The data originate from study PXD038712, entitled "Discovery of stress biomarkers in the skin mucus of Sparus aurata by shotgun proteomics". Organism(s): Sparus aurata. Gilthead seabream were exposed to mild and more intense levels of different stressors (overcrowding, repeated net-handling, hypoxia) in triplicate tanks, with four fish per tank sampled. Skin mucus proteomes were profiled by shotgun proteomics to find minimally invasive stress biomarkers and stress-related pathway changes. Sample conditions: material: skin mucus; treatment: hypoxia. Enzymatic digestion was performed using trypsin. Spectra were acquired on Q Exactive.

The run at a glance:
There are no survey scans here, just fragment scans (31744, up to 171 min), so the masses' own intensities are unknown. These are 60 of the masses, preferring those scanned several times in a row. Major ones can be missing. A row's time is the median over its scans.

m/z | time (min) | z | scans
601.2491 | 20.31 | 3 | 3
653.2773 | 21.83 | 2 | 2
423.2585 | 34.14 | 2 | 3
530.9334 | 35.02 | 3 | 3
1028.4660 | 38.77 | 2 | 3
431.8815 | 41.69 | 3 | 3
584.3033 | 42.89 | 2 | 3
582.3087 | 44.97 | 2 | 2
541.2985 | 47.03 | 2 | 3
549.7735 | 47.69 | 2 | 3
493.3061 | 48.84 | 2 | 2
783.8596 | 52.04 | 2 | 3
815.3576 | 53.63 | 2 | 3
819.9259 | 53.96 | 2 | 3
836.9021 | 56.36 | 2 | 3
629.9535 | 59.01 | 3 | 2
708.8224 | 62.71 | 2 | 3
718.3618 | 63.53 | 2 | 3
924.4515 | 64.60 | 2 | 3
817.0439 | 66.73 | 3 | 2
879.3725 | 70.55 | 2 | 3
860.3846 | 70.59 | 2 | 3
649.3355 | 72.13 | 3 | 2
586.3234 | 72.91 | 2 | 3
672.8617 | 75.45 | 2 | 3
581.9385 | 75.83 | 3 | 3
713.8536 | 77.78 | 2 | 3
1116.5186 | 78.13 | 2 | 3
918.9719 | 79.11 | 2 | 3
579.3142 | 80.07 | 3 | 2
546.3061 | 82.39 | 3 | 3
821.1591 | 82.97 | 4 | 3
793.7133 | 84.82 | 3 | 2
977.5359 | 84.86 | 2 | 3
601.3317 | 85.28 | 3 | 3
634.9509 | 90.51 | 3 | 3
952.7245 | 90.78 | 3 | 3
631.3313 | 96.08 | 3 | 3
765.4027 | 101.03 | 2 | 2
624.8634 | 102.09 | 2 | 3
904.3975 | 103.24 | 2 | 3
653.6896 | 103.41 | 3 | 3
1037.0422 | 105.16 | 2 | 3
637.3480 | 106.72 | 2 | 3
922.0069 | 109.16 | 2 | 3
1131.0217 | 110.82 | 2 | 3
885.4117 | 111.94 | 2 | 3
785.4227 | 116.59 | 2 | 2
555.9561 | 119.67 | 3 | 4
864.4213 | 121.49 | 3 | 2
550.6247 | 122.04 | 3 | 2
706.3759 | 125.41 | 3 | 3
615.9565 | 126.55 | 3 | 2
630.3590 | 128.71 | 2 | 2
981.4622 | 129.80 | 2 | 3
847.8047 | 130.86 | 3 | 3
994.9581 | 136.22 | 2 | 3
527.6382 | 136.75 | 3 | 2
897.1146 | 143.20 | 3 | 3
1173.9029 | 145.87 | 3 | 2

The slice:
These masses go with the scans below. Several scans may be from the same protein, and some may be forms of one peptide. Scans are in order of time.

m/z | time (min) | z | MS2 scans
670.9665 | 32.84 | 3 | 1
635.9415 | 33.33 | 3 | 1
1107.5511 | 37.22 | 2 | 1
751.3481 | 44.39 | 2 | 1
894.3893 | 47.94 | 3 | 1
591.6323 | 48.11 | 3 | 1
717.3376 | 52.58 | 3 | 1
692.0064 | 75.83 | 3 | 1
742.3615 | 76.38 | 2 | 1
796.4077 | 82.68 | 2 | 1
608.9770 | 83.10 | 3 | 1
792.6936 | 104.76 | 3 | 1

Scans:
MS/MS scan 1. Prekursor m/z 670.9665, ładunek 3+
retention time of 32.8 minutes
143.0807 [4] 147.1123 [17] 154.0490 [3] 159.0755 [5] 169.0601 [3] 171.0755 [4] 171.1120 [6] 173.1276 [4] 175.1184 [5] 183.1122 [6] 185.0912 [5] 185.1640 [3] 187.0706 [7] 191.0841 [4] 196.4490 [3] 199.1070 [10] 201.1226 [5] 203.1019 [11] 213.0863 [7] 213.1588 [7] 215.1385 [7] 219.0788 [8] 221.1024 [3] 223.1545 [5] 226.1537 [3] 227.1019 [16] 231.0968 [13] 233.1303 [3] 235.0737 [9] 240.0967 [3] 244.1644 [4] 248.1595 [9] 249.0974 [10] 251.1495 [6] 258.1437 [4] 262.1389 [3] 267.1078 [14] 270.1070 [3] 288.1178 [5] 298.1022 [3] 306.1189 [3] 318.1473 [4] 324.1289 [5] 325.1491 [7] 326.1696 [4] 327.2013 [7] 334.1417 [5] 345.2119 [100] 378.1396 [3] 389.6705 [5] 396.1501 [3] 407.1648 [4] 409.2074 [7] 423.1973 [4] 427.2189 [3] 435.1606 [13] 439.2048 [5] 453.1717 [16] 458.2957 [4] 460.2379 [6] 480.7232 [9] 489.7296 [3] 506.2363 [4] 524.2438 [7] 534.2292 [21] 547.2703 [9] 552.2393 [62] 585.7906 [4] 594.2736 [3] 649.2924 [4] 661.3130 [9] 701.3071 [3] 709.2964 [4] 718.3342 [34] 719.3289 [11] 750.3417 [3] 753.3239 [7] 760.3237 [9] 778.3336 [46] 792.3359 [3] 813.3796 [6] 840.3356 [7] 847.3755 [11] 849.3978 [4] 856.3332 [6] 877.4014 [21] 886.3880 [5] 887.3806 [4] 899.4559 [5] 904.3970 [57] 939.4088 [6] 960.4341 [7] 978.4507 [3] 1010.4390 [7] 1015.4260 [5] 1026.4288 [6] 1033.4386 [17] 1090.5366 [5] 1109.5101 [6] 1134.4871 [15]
Assignment: EHGEVPEVTEGEGNSDPTK, 0.99
Protein: Golgin A4 (GOLGA4, A0A671YR02)
Peak annotations: y1 (147.1123) | GE-CO internal (159.0755) | GE-H2O internal (169.0601) | PT-CO internal (171.1120) | VT-CO internal (173.1276) | VT-H2O internal (183.1122) | DP-CO internal (185.0912) | GE internal (187.0706) | PT internal (199.1070) | VT internal (201.1226) | TE-CO internal (203.1019) | DP internal (213.0863) | PE internal (227.1019) | TE internal (231.0968) | y2 (248.1595) | b2-H2O (249.0974) | b2 (267.1078) | TEG-H2O internal (270.1070) | TEG internal (288.1178) | b3-H2O (306.1189) | b3 (324.1289) | b6++ (325.1491) | EVP internal (326.1696) | y3-H2O (327.2013) | y3 (345.2119) | b7++ (389.6705) | HGEV internal (423.1973) | PEVT internal (427.2189) | b4-H2O (435.1606) | b8++ (439.2048) | b4 (453.1717) | y4 (460.2379) | b9-H2O++ (480.7232) | b9++ (489.7296) | a5 (524.2438) | b5-H2O (534.2292) | y5 (547.2703) | b5 (552.2393) | b6 (649.2924) | y6 (661.3130) | y7-NH3 (701.3071) | y7 (718.3342) | a7 (750.3417) | b7-H2O (760.3237) | b7 (778.3336) | y8 (847.3755) | b8 (877.4014) | y9-H2O (886.3880) | y9 (904.3970) | b9-H2O (960.4341) | b9 (978.4507) | y10-H2O (1015.4260) | y10 (1033.4386) | y11 (1134.4871)

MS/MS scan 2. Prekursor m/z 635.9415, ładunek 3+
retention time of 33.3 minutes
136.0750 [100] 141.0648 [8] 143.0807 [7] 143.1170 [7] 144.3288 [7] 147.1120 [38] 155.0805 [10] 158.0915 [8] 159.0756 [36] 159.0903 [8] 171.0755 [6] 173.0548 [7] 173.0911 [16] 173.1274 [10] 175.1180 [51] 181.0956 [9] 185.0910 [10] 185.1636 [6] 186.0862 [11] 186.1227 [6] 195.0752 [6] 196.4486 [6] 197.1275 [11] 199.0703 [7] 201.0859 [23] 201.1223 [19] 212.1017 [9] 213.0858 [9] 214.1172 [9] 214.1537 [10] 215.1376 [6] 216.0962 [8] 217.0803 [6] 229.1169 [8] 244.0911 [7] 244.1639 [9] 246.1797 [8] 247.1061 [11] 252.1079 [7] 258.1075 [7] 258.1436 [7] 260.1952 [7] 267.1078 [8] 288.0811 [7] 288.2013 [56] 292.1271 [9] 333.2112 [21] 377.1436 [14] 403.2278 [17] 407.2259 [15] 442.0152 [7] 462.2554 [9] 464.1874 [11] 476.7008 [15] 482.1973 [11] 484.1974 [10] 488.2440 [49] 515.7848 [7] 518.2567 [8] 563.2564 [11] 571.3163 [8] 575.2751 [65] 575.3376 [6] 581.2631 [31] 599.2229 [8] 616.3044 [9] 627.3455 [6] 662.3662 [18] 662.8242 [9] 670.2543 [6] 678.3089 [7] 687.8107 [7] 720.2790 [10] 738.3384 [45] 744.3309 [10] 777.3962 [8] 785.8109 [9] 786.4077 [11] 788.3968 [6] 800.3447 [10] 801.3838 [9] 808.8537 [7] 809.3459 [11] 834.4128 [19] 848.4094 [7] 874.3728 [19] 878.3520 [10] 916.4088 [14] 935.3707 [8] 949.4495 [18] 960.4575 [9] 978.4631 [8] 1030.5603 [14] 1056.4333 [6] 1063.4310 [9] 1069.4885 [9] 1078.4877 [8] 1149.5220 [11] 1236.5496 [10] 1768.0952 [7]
Assignment: SAMENHSAEDGDSLESVK, 0.99
Protein: Golgin A4 (GOLGA4, A0A671YR02)
Peak annotations: b2-H2O (141.0648) | y1 (147.1120) | b2 (159.0756) | y2 (246.1797) | DGD internal (288.0811) | y3 (333.2112) | y4 (462.2554) | y5 (575.3376) | y6 (662.3662) | b6 (670.2543) | y13-H2O++ (678.3089) | y14++ (744.3309) | y7 (777.3962) | y15-NH3++ (800.3447) | y15++ (808.8537) | y8 (834.4128) | y16++ (874.3728) | y9 (949.4495) | y10 (1078.4877) | y11 (1149.5220) | y12 (1236.5496)

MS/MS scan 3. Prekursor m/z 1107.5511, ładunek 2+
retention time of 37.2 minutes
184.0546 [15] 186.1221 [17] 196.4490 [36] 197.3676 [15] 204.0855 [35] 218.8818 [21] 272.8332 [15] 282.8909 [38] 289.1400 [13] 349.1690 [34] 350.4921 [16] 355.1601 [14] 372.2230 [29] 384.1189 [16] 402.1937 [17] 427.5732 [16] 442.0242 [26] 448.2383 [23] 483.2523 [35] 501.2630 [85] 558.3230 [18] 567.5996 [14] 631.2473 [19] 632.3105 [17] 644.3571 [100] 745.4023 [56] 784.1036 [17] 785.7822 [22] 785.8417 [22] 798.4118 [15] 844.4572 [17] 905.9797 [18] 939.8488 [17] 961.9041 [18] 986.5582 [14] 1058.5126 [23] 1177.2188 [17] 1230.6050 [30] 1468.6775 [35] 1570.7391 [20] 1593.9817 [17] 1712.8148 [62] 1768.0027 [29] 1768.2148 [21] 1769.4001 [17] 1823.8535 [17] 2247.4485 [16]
Assignment: VSGKEPEQQEDAAVTPVVSDK selected as M+1, 0.90
Protein: Rab11 family-interacting protein 1-like (rab11fip1a, A0A671U9P5)
Peak annotations: GK internal (186.1221) | y3 (349.1690) | PEQ internal (355.1601) | b4 (372.2230) | SGKE internal (402.1937) | y4 (448.2383) | b5-H2O (483.2523) | b5 (501.2630) | y6 (644.3571) | y7 (745.4023) | y8 (844.4572) | y10 (986.5582) | y12 (1230.6050) | b14 (1468.6775) | y16 (1712.8148) | y17-H2O (1823.8535)

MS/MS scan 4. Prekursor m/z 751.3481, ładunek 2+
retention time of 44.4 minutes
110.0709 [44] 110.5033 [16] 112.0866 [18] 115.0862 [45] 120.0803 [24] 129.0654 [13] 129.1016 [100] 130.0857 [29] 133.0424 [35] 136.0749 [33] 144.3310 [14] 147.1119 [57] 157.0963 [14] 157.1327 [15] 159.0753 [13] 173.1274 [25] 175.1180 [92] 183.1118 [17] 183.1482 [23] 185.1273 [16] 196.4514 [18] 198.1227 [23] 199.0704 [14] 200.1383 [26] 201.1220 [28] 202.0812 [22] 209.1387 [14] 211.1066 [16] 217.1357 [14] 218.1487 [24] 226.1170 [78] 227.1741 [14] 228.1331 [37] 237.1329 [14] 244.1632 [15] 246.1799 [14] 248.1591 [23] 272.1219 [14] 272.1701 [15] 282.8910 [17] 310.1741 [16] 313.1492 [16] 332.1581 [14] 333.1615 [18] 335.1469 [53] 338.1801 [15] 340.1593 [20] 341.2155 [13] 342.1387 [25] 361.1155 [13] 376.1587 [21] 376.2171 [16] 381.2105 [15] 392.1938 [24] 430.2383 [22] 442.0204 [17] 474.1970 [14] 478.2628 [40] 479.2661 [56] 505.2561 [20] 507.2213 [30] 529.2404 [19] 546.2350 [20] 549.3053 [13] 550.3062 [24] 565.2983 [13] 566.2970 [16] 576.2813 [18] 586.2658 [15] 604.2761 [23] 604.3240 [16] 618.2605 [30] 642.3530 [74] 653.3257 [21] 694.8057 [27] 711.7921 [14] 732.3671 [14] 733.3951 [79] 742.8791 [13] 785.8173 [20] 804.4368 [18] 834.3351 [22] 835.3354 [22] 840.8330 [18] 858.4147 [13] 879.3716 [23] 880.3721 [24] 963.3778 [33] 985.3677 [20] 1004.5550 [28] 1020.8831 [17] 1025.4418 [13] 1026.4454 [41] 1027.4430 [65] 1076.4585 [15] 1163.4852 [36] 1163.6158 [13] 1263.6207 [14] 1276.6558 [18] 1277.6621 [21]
Assignment: LPQSLESEPADC(+57.02)R, 0.90
Protein: Rab11 family-interacting protein 1-like (rab11fip1a, A0A671U9P5)
Peak annotations: immonium R-NH3 (112.0866) | immonium C(cam) (133.0424) | y1 (175.1180) | a2 (183.1482) | y2 (335.1469) | y5 (618.2605) | y12++ (694.8057) | y7 (834.3351) | y7 isotope (835.3354) | y8 (963.3778) | y9 (1076.4585) | y10 (1163.4852)

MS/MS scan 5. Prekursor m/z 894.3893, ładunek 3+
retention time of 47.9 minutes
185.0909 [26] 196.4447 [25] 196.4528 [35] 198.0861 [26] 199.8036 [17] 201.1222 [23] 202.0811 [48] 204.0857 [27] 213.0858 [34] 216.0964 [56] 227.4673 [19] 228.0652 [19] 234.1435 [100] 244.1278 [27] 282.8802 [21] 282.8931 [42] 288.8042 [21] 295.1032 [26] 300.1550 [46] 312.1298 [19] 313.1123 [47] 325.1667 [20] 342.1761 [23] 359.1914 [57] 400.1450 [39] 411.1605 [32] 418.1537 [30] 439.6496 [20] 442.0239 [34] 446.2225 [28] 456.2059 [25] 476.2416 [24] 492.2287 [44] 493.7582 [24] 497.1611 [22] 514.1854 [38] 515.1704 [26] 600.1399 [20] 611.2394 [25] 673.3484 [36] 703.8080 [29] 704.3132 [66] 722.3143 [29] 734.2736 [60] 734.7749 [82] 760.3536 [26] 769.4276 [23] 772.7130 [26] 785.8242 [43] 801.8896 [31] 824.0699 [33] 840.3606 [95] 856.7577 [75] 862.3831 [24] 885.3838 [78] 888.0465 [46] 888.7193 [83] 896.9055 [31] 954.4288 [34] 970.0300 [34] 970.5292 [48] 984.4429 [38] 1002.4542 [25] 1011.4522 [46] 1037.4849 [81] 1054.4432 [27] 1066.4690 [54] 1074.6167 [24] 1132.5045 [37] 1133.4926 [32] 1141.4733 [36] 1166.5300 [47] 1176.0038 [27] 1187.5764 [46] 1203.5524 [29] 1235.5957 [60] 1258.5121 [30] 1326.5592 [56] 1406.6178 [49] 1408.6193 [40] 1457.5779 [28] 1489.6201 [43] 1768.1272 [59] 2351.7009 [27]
Assignment: QSNSDQNNLC(+57.02)INGNHVYTEEESK selected as M+1, 0.85; or QSNSDQNN(+0.98)LC(+57.02)INGNHVYTEEESK, 0.10
Either deamidation, or the instrument picked a heavier isotope.
Protein: Rab11 family-interacting protein 1-like (rab11fip1a, A0A671U9P5)
Peak annotations (best match): b2-H2O (198.0861) | b2 (216.0964) | y2 (234.1435) | b3-H2O (312.1298) | b3-NH3 (313.1123) | NNL internal (342.1761) | b4-NH3 (400.1450) | y4 (492.2287) | b5-H2O (514.1854) | b5-NH3 (515.1704) | y12++ (703.8080) | y6-H2O (704.3132) | y6 (722.3143) | y13++ (760.3536) | y14++ (840.3606) | y7 (885.3838) | precursor-H2O+++ (888.0465) | y15++ (896.9055) | y8 (984.4429) | y18-NH3++ (1066.4690) | y19++ (1132.5045) | y20++ (1176.0038) | b22-H2O++ (1258.5121) | y12 (1406.6178)

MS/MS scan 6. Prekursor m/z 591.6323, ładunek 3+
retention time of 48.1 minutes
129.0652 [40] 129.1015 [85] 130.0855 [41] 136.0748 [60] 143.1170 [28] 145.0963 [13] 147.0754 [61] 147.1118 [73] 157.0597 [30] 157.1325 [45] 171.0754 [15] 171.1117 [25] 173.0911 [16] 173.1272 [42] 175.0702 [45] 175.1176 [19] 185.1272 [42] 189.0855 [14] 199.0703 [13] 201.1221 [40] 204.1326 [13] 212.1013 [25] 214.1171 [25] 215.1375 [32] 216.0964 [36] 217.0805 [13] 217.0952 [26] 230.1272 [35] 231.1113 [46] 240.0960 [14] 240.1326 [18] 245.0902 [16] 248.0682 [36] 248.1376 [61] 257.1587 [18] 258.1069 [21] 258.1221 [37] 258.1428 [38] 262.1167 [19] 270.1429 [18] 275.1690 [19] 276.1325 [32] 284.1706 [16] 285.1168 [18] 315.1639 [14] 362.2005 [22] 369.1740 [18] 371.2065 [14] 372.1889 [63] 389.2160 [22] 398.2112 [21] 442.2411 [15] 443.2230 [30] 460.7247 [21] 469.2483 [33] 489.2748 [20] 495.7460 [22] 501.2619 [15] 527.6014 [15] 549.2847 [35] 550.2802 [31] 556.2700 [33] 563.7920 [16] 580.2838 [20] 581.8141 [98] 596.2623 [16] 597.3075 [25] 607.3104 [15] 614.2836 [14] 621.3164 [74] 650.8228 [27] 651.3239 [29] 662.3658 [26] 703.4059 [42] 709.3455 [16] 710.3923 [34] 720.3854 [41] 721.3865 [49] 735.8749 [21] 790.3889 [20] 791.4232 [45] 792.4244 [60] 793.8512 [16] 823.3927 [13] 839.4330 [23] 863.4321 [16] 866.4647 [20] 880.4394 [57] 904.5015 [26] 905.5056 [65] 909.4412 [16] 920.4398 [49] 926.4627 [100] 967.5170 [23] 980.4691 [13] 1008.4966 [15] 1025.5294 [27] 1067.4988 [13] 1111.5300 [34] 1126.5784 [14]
Assignment: SSQGLSSTVSELQANHK, 0.99
Protein: Golgin A4 (GOLGA4, A0A671YR02)
Peak annotations: y1-H2O (129.1015) | y1-NH3 (130.0855) | a2 (147.0754) | y1 (147.1118) | b2-H2O (157.0597) | b2 (175.0702) | GLS-H2O internal (240.1326) | GLS internal (258.1428) | y2 (284.1706) | b3-H2O (285.1168) | y3 (398.2112) | y4 (469.2483) | y10++ (563.7920) | y5-NH3 (580.2838) | y5 (597.3075) | y11++ (607.3104) | y12++ (650.8228) | y12++ isotope (651.3239) | y6 (710.3923) | y14++ (735.8749) | y7 (839.4330) | y8-NH3 (909.4412) | y8 (926.4627) | y9-NH3 (1008.4966) | y9 (1025.5294) | y10 (1126.5784)

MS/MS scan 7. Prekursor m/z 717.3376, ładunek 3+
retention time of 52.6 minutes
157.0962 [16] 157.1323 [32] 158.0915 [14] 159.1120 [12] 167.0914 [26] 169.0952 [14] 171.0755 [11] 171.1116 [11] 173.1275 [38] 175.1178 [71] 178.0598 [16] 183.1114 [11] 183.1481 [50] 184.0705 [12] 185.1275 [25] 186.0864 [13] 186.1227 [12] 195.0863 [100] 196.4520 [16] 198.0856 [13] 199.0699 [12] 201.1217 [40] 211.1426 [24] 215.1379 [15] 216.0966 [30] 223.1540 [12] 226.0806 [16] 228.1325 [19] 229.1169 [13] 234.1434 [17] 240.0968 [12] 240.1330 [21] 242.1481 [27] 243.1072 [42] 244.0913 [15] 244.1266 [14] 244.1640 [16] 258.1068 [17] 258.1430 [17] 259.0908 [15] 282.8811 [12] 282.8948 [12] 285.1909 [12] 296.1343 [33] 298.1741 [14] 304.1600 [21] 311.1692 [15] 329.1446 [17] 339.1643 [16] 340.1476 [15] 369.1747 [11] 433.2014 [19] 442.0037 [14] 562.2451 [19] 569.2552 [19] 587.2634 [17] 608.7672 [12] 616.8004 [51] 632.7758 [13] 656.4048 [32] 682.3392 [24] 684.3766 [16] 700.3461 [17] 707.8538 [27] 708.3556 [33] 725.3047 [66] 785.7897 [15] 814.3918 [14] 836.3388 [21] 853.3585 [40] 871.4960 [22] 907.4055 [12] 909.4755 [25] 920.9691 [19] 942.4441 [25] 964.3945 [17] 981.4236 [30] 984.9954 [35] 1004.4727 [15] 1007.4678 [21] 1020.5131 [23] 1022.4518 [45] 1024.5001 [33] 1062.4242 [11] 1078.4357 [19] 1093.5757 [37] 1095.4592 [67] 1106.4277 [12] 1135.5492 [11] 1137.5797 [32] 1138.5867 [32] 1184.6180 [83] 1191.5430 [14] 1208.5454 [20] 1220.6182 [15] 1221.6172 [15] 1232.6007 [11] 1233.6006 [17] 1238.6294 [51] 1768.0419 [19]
Assignment: EKEEAINQLNQQYEEER, 0.99
Protein: Golgin A4 (GOLGA4, A0A671YR02)
Peak annotations: y1-NH3 (158.0915) | y1 (175.1178) | b2-H2O (240.1330) | b2 (258.1430) | y2 (304.1600) | b3-H2O (369.1747) | y3 (433.2014) | y4 (562.2451) | b5-H2O (569.2552) | b5 (587.2634) | b6-H2O (682.3392) | b6 (700.3461) | y5 (725.3047) | b7 (814.3918) | y6-NH3 (836.3388) | y6 (853.3585) | b8 (942.4441) | y7-NH3 (964.3945) | y7 (981.4236) | y8-NH3 (1078.4357) | y8 (1095.4592) | y9 (1208.5454)

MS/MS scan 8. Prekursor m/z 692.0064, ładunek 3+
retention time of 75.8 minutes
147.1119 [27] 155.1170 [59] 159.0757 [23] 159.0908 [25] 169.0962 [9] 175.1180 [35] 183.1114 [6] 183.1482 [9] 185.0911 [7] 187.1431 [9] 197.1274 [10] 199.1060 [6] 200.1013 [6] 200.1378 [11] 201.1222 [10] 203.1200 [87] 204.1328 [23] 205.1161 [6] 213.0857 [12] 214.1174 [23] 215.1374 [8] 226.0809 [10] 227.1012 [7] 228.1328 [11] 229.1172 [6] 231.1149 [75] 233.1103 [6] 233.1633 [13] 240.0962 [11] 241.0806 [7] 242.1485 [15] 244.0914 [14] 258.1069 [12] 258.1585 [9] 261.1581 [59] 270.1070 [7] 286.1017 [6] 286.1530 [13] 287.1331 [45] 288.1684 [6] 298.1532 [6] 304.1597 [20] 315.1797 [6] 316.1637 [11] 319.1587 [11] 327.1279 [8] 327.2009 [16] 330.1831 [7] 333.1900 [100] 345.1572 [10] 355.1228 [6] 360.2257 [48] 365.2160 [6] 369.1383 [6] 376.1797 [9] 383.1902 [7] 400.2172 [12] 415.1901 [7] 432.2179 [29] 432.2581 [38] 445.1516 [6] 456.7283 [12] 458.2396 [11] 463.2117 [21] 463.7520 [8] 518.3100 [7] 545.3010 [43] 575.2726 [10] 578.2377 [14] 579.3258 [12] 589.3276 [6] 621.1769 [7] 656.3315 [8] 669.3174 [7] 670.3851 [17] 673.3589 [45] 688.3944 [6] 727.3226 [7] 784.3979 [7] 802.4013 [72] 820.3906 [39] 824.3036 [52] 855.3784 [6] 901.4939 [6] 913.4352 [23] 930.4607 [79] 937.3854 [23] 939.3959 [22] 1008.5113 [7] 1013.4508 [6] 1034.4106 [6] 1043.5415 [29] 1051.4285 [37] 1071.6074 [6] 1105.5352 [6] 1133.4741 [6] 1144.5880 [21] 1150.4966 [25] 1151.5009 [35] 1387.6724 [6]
Assignment: SAQLGTENETLQEQLQER, 0.99
Protein: Golgin A4 (GOLGA4, A0A671YR02)
Peak annotations: b2 (159.0757) | y1 (175.1180) | b3-NH3 (270.1070) | y2-H2O (286.1530) | b3 (287.1331) | y2 (304.1597) | b4-NH3 (383.1902) | b4 (400.2172) | y3-NH3 (415.1901) | y3 (432.2179) | y7-H2O++ (456.7283) | y4 (545.3010) | y5-NH3 (656.3315) | b7-H2O (669.3174) | y5 (673.3589) | y6-H2O (784.3979) | y6 (802.4013) | y7-NH3 (913.4352) | y7 (930.4607) | b10-H2O (1013.4508) | y8 (1043.5415) | y9 (1144.5880) | y11 (1387.6724)

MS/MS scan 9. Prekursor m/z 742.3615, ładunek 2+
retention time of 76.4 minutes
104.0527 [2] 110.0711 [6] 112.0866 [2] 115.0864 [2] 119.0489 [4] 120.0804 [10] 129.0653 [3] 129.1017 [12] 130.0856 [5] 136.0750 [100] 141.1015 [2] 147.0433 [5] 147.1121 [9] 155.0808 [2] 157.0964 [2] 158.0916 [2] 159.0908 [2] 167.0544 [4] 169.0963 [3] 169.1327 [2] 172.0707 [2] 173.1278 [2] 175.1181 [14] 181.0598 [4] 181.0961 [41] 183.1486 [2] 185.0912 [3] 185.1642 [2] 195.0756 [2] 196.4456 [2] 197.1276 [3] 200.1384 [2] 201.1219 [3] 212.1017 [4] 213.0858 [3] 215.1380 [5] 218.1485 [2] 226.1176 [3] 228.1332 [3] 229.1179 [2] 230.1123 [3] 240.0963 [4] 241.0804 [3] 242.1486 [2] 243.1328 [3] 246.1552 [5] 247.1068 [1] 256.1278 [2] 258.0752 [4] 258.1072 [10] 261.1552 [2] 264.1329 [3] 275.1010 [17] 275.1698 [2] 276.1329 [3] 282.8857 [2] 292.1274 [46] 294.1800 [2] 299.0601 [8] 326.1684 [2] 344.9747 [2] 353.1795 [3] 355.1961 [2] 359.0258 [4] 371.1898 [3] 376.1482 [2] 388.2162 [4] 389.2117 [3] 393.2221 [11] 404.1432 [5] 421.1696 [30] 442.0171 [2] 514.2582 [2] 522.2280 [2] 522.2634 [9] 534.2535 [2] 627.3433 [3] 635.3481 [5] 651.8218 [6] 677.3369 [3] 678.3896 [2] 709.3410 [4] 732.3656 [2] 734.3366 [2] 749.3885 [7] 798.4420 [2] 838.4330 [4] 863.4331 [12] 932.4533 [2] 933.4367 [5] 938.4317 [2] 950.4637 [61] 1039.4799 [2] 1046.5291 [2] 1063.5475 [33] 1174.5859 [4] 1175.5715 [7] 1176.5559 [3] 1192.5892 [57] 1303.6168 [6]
Assignment: YQEISNNLEFAR, 0.99
Protein: Cell cycle associated protein 1a (CAPRIN1, A0A671UEF1)
Peak annotations: immonium R-NH3 (112.0866) | immonium F (120.0804) | immonium Y (136.0750) | y1-NH3 (158.0916) | IS-CO internal (173.1278) | y1 (175.1181) | NL-CO internal (200.1384) | IS internal (201.1219) | EI-CO internal (215.1380) | NL internal (228.1332) | QE-CO internal (230.1123) | QE-H2O internal (240.0963) | EI internal (243.1328) | y2 (246.1552) | QE internal (258.1072) | a2 (264.1329) | b2-NH3 (275.1010) | b2 (292.1274) | QEI-H2O internal (353.1795) | QEI internal (371.1898) | y3 (393.2221) | b3-NH3 (404.1432) | b3 (421.1696) | y4 (522.2634) | b4 (534.2535) | y5 (635.3481) | y11-H2O++ (651.8218) | y6-NH3 (732.3656) | y6 (749.3885) | y7 (863.4331) | y8-H2O (932.4533) | y8-NH3 (933.4367) | y8 (950.4637) | y9-NH3 (1046.5291) | y9 (1063.5475) | y10-H2O (1174.5859) | y10-NH3 (1175.5715) | y10 (1192.5892) | y11-NH3 (1303.6168)

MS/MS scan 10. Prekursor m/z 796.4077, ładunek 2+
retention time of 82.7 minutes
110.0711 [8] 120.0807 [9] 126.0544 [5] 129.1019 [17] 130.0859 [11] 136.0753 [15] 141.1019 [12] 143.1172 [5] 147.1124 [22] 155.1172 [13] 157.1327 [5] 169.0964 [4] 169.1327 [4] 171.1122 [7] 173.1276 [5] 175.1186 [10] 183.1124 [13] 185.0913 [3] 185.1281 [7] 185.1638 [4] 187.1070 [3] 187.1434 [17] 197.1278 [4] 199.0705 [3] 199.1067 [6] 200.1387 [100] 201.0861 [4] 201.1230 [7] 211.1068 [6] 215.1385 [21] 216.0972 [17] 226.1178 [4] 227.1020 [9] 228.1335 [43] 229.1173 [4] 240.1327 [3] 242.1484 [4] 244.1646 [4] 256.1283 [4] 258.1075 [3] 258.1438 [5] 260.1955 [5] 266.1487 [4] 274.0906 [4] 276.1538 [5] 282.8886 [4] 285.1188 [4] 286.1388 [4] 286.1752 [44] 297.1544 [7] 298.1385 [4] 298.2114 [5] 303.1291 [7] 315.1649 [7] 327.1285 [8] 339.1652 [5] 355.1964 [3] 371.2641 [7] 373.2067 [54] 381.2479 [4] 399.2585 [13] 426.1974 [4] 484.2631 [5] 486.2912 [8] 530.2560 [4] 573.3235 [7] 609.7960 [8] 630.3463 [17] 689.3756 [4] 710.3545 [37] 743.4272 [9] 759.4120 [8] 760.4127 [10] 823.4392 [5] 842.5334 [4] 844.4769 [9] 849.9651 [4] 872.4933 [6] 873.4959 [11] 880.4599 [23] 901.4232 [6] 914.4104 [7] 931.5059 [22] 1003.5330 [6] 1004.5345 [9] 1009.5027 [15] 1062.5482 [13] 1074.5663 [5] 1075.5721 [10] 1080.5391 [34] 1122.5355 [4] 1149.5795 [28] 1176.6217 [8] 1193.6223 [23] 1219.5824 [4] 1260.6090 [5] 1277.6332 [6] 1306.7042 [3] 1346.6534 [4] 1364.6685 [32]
Assignment: NISQSMSTLGSLPEK, 0.90
Protein: Rab11 family-interacting protein 1-like (rab11fip1a, A0A671U9P5)
Peak annotations: y1-H2O (129.1019) | y1-NH3 (130.0859) | LG-CO internal (143.1172) | y1 (147.1124) | LG internal (171.1122) | IS-CO internal (173.1276) | IS-H2O internal (183.1124) | PE-CO internal (199.1067) | a2 (200.1387) | IS internal (201.1230) | b2-NH3 (211.1068) | SQ internal (216.0972) | PE internal (227.1020) | b2 (228.1335) | y2-H2O (258.1438) | y2 (276.1538) | SQS-H2O internal (285.1188) | b3-H2O (297.1544) | b3-NH3 (298.1385) | SQS internal (303.1291) | b3 (315.1649) | y3-H2O (355.1964) | y3 (373.2067) | b4-NH3 (426.1974) | y4 (486.2912) | b5 (530.2560) | y5 (573.3235) | y6 (630.3463) | y7 (743.4272) | y8 (844.4769) | y9 (931.5059) | y10 (1062.5482) | y11 (1149.5795) | y12-NH3 (1260.6090) | y12 (1277.6332) | y13-H2O (1346.6534) | y13 (1364.6685)
Probable second peptide in the scan: TIAIIAEGIPEAHTR, charge 2, m/z 796.44; its peaks: y1 (175.1186) | b2 (215.1385) | b3 (286.1752) | b4 (399.2585) | y4 (484.2631) | y6 (710.3545) | y7 (823.4392) | y8 (880.4599) | y9 (1009.5027) | y10 (1080.5391) | y11 (1193.6223) | y12 (1306.7042)

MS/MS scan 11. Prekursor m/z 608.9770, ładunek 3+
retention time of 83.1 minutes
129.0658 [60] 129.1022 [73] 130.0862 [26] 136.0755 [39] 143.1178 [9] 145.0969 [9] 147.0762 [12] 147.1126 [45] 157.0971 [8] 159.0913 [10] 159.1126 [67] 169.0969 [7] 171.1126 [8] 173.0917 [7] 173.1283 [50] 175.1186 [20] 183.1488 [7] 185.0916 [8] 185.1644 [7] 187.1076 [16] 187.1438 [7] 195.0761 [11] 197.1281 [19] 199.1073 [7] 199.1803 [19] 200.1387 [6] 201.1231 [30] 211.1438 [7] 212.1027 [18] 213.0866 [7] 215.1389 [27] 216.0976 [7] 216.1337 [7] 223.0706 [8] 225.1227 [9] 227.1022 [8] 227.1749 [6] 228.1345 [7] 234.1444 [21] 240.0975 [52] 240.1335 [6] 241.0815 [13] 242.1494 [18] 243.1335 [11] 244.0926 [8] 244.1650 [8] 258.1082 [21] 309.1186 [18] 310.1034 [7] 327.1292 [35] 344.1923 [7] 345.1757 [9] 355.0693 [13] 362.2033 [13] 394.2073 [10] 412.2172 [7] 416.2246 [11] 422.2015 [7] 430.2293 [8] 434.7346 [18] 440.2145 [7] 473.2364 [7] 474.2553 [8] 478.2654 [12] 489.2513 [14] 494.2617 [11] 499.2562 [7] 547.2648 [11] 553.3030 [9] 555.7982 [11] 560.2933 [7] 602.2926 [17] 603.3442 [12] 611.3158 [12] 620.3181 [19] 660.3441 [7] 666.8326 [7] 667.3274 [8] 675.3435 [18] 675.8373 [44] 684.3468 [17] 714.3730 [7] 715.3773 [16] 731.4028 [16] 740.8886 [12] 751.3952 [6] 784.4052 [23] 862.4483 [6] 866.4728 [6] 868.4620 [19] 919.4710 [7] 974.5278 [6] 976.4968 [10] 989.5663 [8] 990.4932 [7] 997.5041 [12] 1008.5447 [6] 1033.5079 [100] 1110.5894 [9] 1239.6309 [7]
Assignment: EQSLQELEHQLQQSK, 0.99
Protein: Golgin A4 (GOLGA4, A0A671YR02)
Peak annotations: y1-H2O (129.1022) | y1-NH3 (130.0862) | y1 (147.1126) | y3-NH3++ (173.0917) | y2-H2O (216.1337) | y2 (234.1444) | b2-H2O (240.0975) | b2-NH3 (241.0815) | b2 (258.1082) | b3-H2O (327.1292) | y3-H2O (344.1923) | y3-NH3 (345.1757) | y3 (362.2033) | y7++ (434.7346) | b4-H2O (440.2145) | y4-NH3 (473.2364) | y12+++ (494.2617) | y8++ (499.2562) | y9++ (555.7982) | y5 (603.3442) | y10-H2O++ (611.3158) | y10++ (620.3181) | y11-H2O++ (675.3435) | y11-NH3++ (675.8373) | y11++ (684.3468) | y6-NH3 (714.3730) | y6 (731.4028) | y12++ (740.8886) | y13++ (784.4052) | y7 (868.4620) | y8 (997.5041) | y9 (1110.5894) | y10 (1239.6309)

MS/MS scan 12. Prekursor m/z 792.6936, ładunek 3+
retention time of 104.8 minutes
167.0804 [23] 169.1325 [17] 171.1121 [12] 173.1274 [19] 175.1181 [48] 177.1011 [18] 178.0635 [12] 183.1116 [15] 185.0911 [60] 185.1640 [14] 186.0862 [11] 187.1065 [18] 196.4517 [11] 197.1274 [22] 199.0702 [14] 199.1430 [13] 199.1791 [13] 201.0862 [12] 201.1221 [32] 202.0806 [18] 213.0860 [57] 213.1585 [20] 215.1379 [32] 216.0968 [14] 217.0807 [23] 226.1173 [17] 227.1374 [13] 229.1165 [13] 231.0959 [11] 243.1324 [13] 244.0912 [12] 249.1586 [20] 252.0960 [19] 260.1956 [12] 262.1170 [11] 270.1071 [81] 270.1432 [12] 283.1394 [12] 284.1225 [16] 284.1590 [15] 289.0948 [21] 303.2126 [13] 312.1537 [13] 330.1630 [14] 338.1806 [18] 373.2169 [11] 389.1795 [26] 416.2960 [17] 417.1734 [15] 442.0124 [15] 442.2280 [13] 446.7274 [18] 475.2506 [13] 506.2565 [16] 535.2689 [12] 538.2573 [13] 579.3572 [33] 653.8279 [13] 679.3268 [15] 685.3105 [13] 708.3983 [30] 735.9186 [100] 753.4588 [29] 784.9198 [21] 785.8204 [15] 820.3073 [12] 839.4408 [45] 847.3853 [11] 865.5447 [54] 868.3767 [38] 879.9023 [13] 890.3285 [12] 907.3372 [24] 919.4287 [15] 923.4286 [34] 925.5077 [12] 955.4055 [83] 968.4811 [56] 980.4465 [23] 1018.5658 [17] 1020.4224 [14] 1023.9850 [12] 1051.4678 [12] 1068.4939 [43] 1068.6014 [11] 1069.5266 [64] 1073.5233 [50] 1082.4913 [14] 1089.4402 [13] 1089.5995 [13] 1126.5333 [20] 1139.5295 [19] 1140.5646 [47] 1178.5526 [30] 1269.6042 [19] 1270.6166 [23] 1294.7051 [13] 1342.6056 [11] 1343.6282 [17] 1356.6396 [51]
Assignment: DPGFNSSDSLSEATEMEYLRK, 0.99
Protein: Golgin A4 (GOLGA4, A0A671YR02)
Peak annotations: a2 (185.0911) | b2 (213.0860) | b3-H2O (252.0960) | b3 (270.1071) | y2 (303.2126) | LSE-H2O internal (312.1537) | LSE internal (330.1630) | a4 (389.1795) | y3 (416.2960) | b4 (417.1734) | y8++ (535.2689) | y4 (579.3572) | y5 (708.3983) | b8 (820.3073) | y6 (839.4408) | y15++ (879.9023) | b9 (907.3372) | y16++ (923.4286) | y7 (968.4811) | y17++ (980.4465) | b10 (1020.4224) | y8 (1069.5266) | y19++ (1082.4913) | b11-H2O (1089.4402) | y9 (1140.5646) | y10 (1269.6042) | y10 isotope (1270.6166) | y11 (1356.6396)

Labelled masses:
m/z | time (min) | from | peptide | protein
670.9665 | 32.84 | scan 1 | EHGEVPEVTEGEGNSDPTK | GOLGA4
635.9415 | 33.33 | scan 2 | SAMENHSAEDGDSLESVK | GOLGA4
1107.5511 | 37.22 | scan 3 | VSGKEPEQQEDAAVTPVVSDK selected as M+1 | rab11fip1a
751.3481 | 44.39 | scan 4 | LPQSLESEPADC(+57.02)R | rab11fip1a
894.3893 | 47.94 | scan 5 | QSNSDQNNLC(+57.02)INGNHVYTEEESK selected as M+1 | rab11fip1a
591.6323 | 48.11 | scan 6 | SSQGLSSTVSELQANHK | GOLGA4
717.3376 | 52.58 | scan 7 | EKEEAINQLNQQYEEER | GOLGA4
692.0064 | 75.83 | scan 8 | SAQLGTENETLQEQLQER | GOLGA4
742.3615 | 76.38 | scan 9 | YQEISNNLEFAR | CAPRIN1
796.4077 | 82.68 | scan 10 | NISQSMSTLGSLPEK | rab11fip1a
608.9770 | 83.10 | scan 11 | EQSLQELEHQLQQSK | GOLGA4
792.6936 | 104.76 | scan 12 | DPGFNSSDSLSEATEMEYLRK | GOLGA4

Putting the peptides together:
- Scans 1, 2, 6, 7, 8, 11 and 12: 7 peptides of Golgin A4 (GOLGA4, A0A671YR02). These scans cover residues 325-343, 373-390, 894-908, 1022-1038, 1327-1343, 1740-1757 and 1979-1999 of its 2044 residues.
- Scans 3, 4, 5 and 10: 4 peptides of Rab11 family-interacting protein 1-like (rab11fip1a, A0A671U9P5). These scans cover residues 230-244, 295-317, 548-560 and 859-879 of its 1234 residues.